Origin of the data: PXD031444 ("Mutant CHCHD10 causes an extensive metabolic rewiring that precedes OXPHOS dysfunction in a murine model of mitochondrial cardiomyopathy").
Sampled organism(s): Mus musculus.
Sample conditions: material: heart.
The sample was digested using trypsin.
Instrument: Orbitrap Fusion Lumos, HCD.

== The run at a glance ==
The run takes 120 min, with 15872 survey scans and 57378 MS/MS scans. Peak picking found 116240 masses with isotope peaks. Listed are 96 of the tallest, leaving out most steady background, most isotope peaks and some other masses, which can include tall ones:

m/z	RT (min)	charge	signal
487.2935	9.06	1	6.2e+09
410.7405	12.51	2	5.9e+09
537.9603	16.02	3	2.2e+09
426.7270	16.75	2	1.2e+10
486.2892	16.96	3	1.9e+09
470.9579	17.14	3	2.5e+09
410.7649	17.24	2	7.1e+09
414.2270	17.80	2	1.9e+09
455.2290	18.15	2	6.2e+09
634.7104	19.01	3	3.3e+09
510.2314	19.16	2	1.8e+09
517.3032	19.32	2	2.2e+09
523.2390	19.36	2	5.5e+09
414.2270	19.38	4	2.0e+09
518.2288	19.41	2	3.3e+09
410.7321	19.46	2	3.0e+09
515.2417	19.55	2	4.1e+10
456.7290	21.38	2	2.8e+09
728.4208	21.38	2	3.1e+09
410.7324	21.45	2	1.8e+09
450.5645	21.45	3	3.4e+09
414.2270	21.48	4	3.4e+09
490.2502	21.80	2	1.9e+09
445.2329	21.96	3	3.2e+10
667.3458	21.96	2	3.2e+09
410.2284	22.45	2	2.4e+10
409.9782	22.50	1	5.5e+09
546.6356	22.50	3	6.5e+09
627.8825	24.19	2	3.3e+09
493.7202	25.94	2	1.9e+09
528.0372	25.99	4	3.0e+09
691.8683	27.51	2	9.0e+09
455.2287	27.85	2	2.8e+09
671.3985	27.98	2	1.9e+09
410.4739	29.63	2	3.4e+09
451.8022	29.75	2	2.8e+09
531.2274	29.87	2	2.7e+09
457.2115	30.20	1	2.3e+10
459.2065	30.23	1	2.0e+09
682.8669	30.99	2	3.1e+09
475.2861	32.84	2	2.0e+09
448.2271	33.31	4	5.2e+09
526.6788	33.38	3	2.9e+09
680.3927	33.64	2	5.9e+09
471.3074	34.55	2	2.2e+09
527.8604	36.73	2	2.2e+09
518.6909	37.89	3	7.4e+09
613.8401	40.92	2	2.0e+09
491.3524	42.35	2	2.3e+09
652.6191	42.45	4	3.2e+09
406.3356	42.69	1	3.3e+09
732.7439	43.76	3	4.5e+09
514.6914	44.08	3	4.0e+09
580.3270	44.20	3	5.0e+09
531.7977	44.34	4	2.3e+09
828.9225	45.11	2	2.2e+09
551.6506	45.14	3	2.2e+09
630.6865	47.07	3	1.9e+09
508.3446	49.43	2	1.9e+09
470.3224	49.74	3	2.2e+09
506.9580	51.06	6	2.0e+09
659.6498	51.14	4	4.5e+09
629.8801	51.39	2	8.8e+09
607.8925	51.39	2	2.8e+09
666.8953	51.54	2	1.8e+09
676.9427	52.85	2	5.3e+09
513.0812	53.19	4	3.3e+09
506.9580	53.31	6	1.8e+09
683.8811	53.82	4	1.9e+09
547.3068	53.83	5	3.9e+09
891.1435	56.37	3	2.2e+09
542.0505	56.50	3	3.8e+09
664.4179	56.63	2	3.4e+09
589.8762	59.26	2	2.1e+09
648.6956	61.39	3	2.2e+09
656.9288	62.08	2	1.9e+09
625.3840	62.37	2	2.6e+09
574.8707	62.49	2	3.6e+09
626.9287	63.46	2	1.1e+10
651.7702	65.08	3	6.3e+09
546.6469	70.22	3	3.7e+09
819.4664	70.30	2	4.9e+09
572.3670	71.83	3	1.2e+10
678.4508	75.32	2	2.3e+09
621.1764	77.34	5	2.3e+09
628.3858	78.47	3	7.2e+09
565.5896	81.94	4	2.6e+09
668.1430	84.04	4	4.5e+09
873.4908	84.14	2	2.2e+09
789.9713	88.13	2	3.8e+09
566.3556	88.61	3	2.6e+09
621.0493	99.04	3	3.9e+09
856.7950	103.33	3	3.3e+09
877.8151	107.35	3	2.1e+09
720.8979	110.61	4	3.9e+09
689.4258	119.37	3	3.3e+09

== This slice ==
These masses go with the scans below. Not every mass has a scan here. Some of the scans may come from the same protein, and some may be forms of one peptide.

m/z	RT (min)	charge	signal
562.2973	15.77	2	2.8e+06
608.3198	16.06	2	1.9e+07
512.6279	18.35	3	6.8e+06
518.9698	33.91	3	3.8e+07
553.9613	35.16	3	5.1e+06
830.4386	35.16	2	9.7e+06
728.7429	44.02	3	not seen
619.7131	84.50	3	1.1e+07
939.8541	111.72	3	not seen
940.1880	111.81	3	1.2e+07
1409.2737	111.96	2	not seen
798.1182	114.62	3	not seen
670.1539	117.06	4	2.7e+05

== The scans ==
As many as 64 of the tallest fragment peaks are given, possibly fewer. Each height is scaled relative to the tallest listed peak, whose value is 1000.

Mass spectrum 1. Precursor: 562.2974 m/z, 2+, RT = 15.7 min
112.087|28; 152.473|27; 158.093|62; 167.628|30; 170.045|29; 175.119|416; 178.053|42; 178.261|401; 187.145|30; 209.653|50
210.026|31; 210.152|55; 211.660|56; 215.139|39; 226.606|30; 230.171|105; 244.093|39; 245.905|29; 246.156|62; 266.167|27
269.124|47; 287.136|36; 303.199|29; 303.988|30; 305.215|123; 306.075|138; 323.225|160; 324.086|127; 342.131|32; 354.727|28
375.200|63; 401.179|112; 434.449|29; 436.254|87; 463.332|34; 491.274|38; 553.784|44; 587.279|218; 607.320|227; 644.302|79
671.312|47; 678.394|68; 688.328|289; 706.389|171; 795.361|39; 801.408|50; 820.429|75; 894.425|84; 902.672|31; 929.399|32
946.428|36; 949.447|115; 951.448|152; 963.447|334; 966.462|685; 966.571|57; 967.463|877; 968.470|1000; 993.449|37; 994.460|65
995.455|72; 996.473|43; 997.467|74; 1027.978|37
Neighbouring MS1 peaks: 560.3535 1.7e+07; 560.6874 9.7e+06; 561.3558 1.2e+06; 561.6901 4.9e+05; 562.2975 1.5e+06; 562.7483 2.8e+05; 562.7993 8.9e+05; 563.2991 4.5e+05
Peptide call: [TMTpro]-MNGVNER, fairly high, 95%
Peak identities: 175.119: y1, 436.254: b1, 607.320: b3, 706.389: b4, 820.429: b5, 158.093: y1-NH3, 287.136: y2-NH3, 401.179: y3-NH3, 671.312: y6-NH3, 678.394: a4, 553.784: precursor-NH3 2+, 112.087: immonium R-NH3, 305.215: intact tag

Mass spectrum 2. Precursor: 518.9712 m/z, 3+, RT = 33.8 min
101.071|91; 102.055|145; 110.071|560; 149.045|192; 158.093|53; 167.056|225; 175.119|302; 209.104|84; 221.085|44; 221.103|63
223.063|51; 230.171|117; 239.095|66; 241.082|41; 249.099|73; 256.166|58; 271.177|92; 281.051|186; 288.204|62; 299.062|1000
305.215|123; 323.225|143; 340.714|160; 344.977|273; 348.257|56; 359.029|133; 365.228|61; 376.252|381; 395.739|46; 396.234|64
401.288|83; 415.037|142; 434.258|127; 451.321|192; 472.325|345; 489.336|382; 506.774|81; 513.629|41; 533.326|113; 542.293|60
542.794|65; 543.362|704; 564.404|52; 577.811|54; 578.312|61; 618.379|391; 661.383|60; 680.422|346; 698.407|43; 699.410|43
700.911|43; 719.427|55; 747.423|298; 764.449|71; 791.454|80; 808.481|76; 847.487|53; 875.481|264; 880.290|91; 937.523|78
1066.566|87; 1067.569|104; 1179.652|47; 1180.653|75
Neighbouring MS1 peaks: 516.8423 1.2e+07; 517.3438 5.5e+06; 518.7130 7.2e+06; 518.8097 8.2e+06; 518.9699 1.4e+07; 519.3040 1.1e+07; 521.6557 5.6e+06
Peptide call: [TMTpro]-AIEEQHAALLR, high, 99%
Peak identities: 175.119: y1, 288.204: y2, 401.288: y3, 472.325: y4, 543.362: y5, 680.422: y6, 340.714: y6 2+, 808.481: y7, 937.523: y8, 1066.566: y9, 1179.652: y10, 376.252: b1, 489.336: b2, 618.379: b3, 747.423: b4, 875.481: b5, 506.774: b6 2+, 542.293: b7 2+, 577.811: b8 2+, 158.093: y1-NH3, 271.177: y2-NH3, 791.454: y7-NH3, 396.234: y7-NH3 2+, 348.257: a1, 719.427: a4, 847.487: a5, 209.104: int(HA), 256.166: int(AAL), 101.071: immonium Q, 102.055: immonium E, 110.071: immonium H, 305.215: intact tag, 542.794: b7 2+ iso1, 578.312: b8 2+ iso1, 1067.569: y9 iso1

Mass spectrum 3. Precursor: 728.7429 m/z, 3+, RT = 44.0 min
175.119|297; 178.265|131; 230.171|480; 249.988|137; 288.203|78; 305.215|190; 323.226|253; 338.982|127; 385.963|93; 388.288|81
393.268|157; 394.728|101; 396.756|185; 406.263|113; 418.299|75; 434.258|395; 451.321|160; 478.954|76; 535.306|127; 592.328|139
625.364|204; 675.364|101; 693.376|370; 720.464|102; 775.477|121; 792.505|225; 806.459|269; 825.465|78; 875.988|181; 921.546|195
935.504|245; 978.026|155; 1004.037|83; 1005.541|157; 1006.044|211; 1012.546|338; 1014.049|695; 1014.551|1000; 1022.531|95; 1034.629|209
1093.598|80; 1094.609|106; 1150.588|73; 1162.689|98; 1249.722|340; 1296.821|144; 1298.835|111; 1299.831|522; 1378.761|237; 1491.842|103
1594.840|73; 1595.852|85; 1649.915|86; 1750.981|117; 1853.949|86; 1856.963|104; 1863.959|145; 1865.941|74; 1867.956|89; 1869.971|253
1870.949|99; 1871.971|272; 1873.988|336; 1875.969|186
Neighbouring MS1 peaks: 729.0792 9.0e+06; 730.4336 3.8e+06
Peptide call: [TMTpro]-ETGTLESQLEANK[TMTpro]R, high, 99%
Peak identities: 175.119: y1, 792.505: y4, 396.756: y4 2+, 921.546: y5, 1034.629: y6, 1162.689: y7, 1249.722: y8, 625.364: y8 2+, 1378.761: y9, 1491.842: y10, 1649.915: y12, 825.465: y12 2+, 1750.981: y13, 875.988: y13 2+, 434.258: b1, 535.306: b2, 592.328: b3, 693.376: b4, 806.459: b5, 935.504: b6, 1022.531: b7, 1150.588: b8, 775.477: y4-NH3, 675.364: b4-H2O, 406.263: a1, 305.215: intact tag

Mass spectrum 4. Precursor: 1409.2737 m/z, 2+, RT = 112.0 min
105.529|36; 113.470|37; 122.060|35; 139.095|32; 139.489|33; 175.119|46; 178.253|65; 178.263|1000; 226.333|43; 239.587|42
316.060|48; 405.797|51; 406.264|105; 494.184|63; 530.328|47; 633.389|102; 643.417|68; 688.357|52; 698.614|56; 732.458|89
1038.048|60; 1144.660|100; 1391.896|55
Peptide call: [TMTpro]-TIGGVISSPELAEDLTGTEILLER, fairly high, 90%
Peak identities: 175.119: y1, 530.328: y4, 643.417: y5, 1144.660: y10, 406.264: b1, 633.389: b4, 732.458: b5

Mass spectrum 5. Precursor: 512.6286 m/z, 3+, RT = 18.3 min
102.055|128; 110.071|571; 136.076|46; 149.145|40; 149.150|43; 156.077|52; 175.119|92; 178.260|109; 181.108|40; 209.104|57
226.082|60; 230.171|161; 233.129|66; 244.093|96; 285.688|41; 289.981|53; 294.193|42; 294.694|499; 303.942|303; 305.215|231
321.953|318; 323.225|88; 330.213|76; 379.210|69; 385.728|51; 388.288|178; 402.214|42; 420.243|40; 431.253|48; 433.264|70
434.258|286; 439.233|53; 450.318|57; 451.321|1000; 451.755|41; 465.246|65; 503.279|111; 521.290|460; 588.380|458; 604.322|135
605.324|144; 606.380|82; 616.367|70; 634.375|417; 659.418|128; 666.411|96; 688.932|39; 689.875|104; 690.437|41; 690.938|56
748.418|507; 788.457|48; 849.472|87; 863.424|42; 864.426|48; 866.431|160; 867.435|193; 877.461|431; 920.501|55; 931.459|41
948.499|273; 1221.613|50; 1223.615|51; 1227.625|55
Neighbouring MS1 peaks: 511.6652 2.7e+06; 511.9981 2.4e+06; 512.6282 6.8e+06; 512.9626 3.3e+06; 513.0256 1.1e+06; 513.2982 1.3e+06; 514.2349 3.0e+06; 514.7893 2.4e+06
Peptide call: [TMTpro]-ESLNEAHK[TMTpro], high, 99%
Peak identities: 451.321: y1, 588.380: y2, 294.694: y2 2+, 659.418: y3, 330.213: y3 2+, 788.457: y4, 451.755: y5 2+, 434.258: b1, 521.290: b2, 634.375: b3, 748.418: b4, 877.461: b5, 948.499: b6, 385.728: y4-H2O 2+, 503.279: b2-H2O, 616.367: b3-H2O, 606.380: a3, 920.501: a6, 181.108: int(AH-CO), 209.104: int(AH), 226.082: int(NE-H2O), 244.093: int(NE), 102.055: immonium E, 110.071: immonium H, 305.215: intact tag

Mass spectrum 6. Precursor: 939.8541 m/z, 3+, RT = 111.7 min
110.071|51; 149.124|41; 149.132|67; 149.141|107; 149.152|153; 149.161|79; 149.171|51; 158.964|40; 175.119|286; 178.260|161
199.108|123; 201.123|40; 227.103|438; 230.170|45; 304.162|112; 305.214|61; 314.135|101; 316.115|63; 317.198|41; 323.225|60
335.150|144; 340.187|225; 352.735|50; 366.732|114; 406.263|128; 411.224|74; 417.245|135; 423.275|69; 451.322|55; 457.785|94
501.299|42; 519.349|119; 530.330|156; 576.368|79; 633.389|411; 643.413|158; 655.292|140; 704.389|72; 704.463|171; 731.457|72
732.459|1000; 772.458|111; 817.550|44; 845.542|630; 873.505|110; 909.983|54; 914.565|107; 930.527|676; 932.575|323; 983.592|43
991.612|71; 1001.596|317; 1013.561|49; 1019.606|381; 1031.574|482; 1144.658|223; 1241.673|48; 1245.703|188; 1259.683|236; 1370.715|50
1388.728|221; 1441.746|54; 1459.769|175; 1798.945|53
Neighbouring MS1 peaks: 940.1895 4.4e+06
Same neutral mass as scan 4, in a different charge state and at about the same time. The peaks in common include that scan's b1, b4, b5, y1, y4, y5 and y10.
Peptide call: [TMTpro]-TIGGVISSPELAEDLTGTEILLER, high, 99%
Peak identities: 175.119: y1, 304.162: y2, 417.245: y3, 530.330: y4, 643.413: y5, 772.458: y6, 873.505: y7, 930.527: y8, 1031.574: y9, 1144.658: y10, 1259.683: y11, 1388.728: y12, 1459.769: y13, 1798.945: y16, 406.263: b1, 519.349: b2, 576.368: b3, 633.389: b4, 732.459: b5, 845.542: b6, 932.575: b7, 1019.606: b8, 1245.703: b10, 1013.561: y9-H2O, 1241.673: y11-H2O, 1370.715: y12-H2O, 1441.746: y13-H2O, 914.565: b7-H2O, 1001.596: b8-H2O, 704.463: a5, 817.550: a6, 991.612: a8, 199.108: int(PE-CO), 201.123: int(IS), 227.103: int(PE), 314.135: int(SPE), 316.115: int(AED), 340.187: int(PEL), 411.224: int(PELA), 655.292: int(PELAED), 305.214: intact tag

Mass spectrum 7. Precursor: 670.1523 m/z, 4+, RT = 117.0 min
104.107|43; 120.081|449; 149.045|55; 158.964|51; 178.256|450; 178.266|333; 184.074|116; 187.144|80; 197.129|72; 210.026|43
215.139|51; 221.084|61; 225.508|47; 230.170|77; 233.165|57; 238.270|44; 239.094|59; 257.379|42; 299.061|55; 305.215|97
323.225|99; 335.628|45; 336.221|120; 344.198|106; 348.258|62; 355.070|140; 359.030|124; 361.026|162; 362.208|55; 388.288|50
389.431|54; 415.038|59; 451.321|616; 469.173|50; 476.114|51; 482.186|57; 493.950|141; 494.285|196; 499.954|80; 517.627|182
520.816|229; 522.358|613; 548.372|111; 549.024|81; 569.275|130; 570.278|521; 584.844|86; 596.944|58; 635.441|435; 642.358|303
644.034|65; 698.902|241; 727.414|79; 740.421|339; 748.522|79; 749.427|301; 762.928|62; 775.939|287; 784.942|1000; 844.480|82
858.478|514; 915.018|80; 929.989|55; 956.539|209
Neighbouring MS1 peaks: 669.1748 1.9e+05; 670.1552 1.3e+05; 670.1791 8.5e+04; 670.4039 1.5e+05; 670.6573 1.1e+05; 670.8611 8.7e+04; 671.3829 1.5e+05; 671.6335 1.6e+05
Peptide call: [TMTpro]-TK[TMTpro]SN[Deamidated]GADLTAFLTLLAK[TMTpro], fairly high, 95%
Peak identities: 451.321: y1, 522.358: y2, 635.441: y3, 748.522: y4, 520.816: b4 2+, 584.844: b6 2+, 642.358: b7 2+, 698.902: b8 2+, 749.427: b9 2+, 784.942: b10 2+, 858.478: b11 2+, 915.018: b12 2+, 740.421: b9-H2O 2+, 775.939: b10-H2O 2+, 956.539: b13-H2O 2+, 187.144: int(LT-CO), 197.129: int(LT-H2O), 215.139: int(LT), 344.198: int(FLT-H2O), 362.208: int(FLT), 120.081: immonium F, 305.215: intact tag

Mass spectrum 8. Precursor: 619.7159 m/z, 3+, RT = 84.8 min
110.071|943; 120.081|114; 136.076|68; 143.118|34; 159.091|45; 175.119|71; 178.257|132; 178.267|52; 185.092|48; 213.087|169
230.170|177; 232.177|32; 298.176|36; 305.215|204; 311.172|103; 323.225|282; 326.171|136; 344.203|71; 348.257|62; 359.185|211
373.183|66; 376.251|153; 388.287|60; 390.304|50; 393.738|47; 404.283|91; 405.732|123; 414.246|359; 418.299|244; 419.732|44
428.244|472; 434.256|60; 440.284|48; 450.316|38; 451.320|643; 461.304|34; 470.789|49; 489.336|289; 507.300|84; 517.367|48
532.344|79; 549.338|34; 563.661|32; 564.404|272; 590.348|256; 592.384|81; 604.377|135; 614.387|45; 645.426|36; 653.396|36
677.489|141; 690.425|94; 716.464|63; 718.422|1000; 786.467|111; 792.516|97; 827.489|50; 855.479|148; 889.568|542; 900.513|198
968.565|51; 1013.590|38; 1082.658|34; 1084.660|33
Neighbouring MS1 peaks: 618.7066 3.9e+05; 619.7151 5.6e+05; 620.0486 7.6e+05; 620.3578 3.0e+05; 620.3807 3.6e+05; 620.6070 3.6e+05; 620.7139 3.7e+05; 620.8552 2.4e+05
Peptide call: [TMTpro]-IWNHLPDIIK[TMTpro], high, 99%
Peak identities: 451.320: y1, 564.404: y2, 677.489: y3, 792.516: y4, 889.568: y5, 418.299: b1, 604.377: b2, 718.422: b3, 855.479: b4, 428.244: b4 2+, 968.565: b5, 419.732: b4-NH3 2+, 390.304: a1, 690.425: a3, 827.489: a4, 185.092: int(PD-CO), 213.087: int(PD), 326.171: int(LPD), 110.071: immonium H, 159.091: immonium W, 305.215: intact tag

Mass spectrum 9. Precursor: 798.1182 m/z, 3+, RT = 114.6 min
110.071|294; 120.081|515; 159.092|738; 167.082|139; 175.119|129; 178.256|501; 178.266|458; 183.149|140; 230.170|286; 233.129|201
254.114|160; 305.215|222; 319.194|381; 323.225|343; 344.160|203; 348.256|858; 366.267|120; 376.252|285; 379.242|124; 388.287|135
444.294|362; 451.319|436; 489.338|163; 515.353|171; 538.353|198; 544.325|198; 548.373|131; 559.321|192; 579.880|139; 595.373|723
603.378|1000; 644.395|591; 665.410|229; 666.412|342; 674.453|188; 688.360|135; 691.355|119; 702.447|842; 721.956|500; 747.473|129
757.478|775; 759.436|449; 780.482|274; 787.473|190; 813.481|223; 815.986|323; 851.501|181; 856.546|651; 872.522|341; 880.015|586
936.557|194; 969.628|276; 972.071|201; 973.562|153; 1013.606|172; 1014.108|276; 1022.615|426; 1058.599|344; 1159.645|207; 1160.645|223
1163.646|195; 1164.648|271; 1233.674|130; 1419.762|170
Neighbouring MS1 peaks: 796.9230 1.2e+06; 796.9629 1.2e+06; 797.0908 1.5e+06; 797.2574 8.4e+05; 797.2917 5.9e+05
Peptide call: [TMTpro]-ALNVPSSPYTWLTVDVLGR, fairly high, 90%
Peak identities: 175.119: y1, 444.294: y4, 559.321: y5, 759.436: y7, 872.522: y8, 1058.599: y9, 1159.645: y10, 1419.762: y12, 376.252: b1, 489.338: b2, 603.378: b3, 702.447: b4, 973.562: b7, 1233.674: b9, 348.256: a1, 674.453: a4, 159.092: immonium W, 305.215: intact tag, 1160.645: y10 iso1

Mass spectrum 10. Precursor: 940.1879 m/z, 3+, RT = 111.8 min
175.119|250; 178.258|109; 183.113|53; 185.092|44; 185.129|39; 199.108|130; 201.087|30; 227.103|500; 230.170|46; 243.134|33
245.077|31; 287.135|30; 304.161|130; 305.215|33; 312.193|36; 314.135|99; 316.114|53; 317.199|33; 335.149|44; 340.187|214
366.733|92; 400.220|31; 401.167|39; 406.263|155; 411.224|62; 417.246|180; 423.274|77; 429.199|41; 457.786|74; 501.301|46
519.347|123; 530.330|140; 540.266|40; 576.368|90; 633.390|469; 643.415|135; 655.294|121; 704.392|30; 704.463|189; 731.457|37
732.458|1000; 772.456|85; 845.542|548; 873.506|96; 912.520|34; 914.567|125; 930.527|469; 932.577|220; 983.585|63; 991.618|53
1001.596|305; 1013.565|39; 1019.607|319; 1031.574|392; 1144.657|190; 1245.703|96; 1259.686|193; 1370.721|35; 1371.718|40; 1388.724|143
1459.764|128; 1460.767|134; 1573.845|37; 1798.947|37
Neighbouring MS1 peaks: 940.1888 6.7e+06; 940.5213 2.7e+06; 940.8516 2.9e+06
Peptide call: [TMTpro]-TIGGVISSPELAEDLTGTEILLER at M+1, high, 99%
Peak identities: 175.119: y1, 304.161: y2, 417.246: y3, 530.330: y4, 643.415: y5, 772.456: y6, 873.506: y7, 930.527: y8, 1031.574: y9, 1144.657: y10, 1259.686: y11, 1388.724: y12, 1459.764: y13, 1798.947: y16, 406.263: b1, 519.347: b2, 576.368: b3, 633.390: b4, 732.458: b5, 845.542: b6, 932.577: b7, 1019.607: b8, 1245.703: b10, 287.135: y2-NH3, 400.220: y3-NH3, 912.520: y8-H2O, 1013.565: y9-H2O, 1370.721: y12-H2O, 914.567: b7-H2O, 1001.596: b8-H2O, 704.463: a5, 991.618: a8, 185.092: int(SP), 185.129: int(LA), 199.108: int(PE-CO), 201.087: int(AE), 227.103: int(PE), 243.134: int(EL), 245.077: int(ED), 314.135: int(SPE), 316.114: int(AED), 340.187: int(PEL), 401.167: int(SSPE), 411.224: int(PELA), 429.199: int(LAED), 540.266: int(PELAE), 655.294: int(PELAED), 305.215: intact tag, 1371.718: y12-H2O iso1, 1460.767: y13 iso1

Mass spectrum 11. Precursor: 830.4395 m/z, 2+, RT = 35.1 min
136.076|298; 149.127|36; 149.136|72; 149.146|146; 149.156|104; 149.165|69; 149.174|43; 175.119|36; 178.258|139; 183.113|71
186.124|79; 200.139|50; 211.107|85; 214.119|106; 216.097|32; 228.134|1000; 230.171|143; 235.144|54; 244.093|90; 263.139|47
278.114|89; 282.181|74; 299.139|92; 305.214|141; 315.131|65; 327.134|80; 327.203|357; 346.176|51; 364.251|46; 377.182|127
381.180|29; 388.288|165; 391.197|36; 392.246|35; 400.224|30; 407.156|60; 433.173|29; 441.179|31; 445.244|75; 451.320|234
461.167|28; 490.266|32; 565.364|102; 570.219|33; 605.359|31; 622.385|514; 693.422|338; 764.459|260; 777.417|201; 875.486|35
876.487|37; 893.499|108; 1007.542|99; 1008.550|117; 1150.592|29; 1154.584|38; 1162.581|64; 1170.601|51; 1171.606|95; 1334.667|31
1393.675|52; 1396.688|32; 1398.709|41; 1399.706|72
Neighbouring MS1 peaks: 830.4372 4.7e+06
Peptide call: INVYYNEAAGNK[TMTpro], high, 99%
Peak identities: 451.320: y1, 565.364: y2, 622.385: y3, 693.422: y4, 764.459: y5, 893.499: y6, 1007.542: y7, 1170.601: y8, 228.134: b2, 327.203: b3, 490.266: b4, 605.359: y3-NH3, 875.486: y6-H2O, 211.107: b2-NH3, 200.139: a2, 186.124: int(NV-CO), 214.119: int(NV), 216.097: int(NE-CO), 235.144: int(VY-CO), 244.093: int(NE), 263.139: int(VY), 278.114: int(YN), 299.139: int(YY-CO), 315.131: int(NEA), 327.134: int(YY), 377.182: int(NVY), 407.156: int(YNE), 441.179: int(YYN), 570.219: int(YYNE), 136.076: immonium Y, 305.214: intact tag, 876.487: y6-H2O iso1, 1008.550: y7 iso1

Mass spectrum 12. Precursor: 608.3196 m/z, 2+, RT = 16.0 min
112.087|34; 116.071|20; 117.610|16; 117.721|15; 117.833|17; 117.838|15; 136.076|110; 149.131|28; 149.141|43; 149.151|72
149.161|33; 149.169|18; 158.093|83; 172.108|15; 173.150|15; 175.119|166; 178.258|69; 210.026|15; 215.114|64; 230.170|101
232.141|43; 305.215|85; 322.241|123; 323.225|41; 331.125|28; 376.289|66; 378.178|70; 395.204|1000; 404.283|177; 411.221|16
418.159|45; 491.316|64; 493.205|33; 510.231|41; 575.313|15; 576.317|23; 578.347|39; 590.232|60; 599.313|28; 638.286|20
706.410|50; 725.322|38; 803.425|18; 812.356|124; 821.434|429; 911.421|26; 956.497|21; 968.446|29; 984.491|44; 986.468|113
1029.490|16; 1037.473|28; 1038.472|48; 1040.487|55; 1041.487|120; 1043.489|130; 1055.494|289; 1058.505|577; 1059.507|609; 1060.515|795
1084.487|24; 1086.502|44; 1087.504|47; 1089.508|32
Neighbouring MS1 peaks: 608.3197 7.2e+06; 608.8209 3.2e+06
Peptide call: [TMTpro]-VSSQDYGR, high, 99%
Peak identities: 175.119: y1, 232.141: y2, 395.204: y3, 510.231: y4, 638.286: y5, 725.322: y6, 812.356: y7, 404.283: b1, 491.316: b2, 578.347: b3, 706.410: b4, 821.434: b5, 984.491: b6, 158.093: y1-NH3, 215.114: y2-NH3, 378.178: y3-NH3, 493.205: y4-NH3, 803.425: b5-H2O, 376.289: a1, 956.497: a6, 599.313: precursor-H2O 2+, 331.125: int(SQD), 418.159: int(SSQD), 112.087: immonium R-NH3, 136.076: immonium Y, 305.215: intact tag

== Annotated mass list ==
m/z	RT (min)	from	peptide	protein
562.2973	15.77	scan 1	[TMTpro]-MNGVNER	Spta1
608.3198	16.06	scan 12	[TMTpro]-VSSQDYGR	Spta1
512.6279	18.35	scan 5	[TMTpro]-ESLNEAHK[TMTpro]	Spta1
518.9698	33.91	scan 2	[TMTpro]-AIEEQHAALLR	Spta1
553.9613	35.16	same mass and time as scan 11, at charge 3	INVYYNEAAGNK[TMTpro]	Tubb2a
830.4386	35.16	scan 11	INVYYNEAAGNK[TMTpro]	Tubb2a
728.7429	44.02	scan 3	[TMTpro]-ETGTLESQLEANK[TMTpro]R	Spta1
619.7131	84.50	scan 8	[TMTpro]-IWNHLPDIIK[TMTpro]	Spta1
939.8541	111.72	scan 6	[TMTpro]-TIGGVISSPELAEDLTGTEILLER	Spta1
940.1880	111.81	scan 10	[TMTpro]-TIGGVISSPELAEDLTGTEILLER at M+1	Spta1
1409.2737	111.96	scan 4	[TMTpro]-TIGGVISSPELAEDLTGTEILLER	Spta1
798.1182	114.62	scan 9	[TMTpro]-ALNVPSSPYTWLTVDVLGR	Spta1
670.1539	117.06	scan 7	[TMTpro]-TK[TMTpro]SN[Deamidated]GADLTAFLTLLAK[TMTpro]	Spta1

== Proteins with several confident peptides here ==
- Scans 1, 2, 3, 4, 5, 6, 7, 8, 9, 10 and 12: 9 peptides of Spectrin alpha chain, erythrocytic 1 (Spta1, P08032). These scans cover residues 1281-1288, 1305-1328, 1686-1692, 1734-1741, 1949-1965, 2001-2011, 2107-2135 and 2184-2197 of its 2415 residues.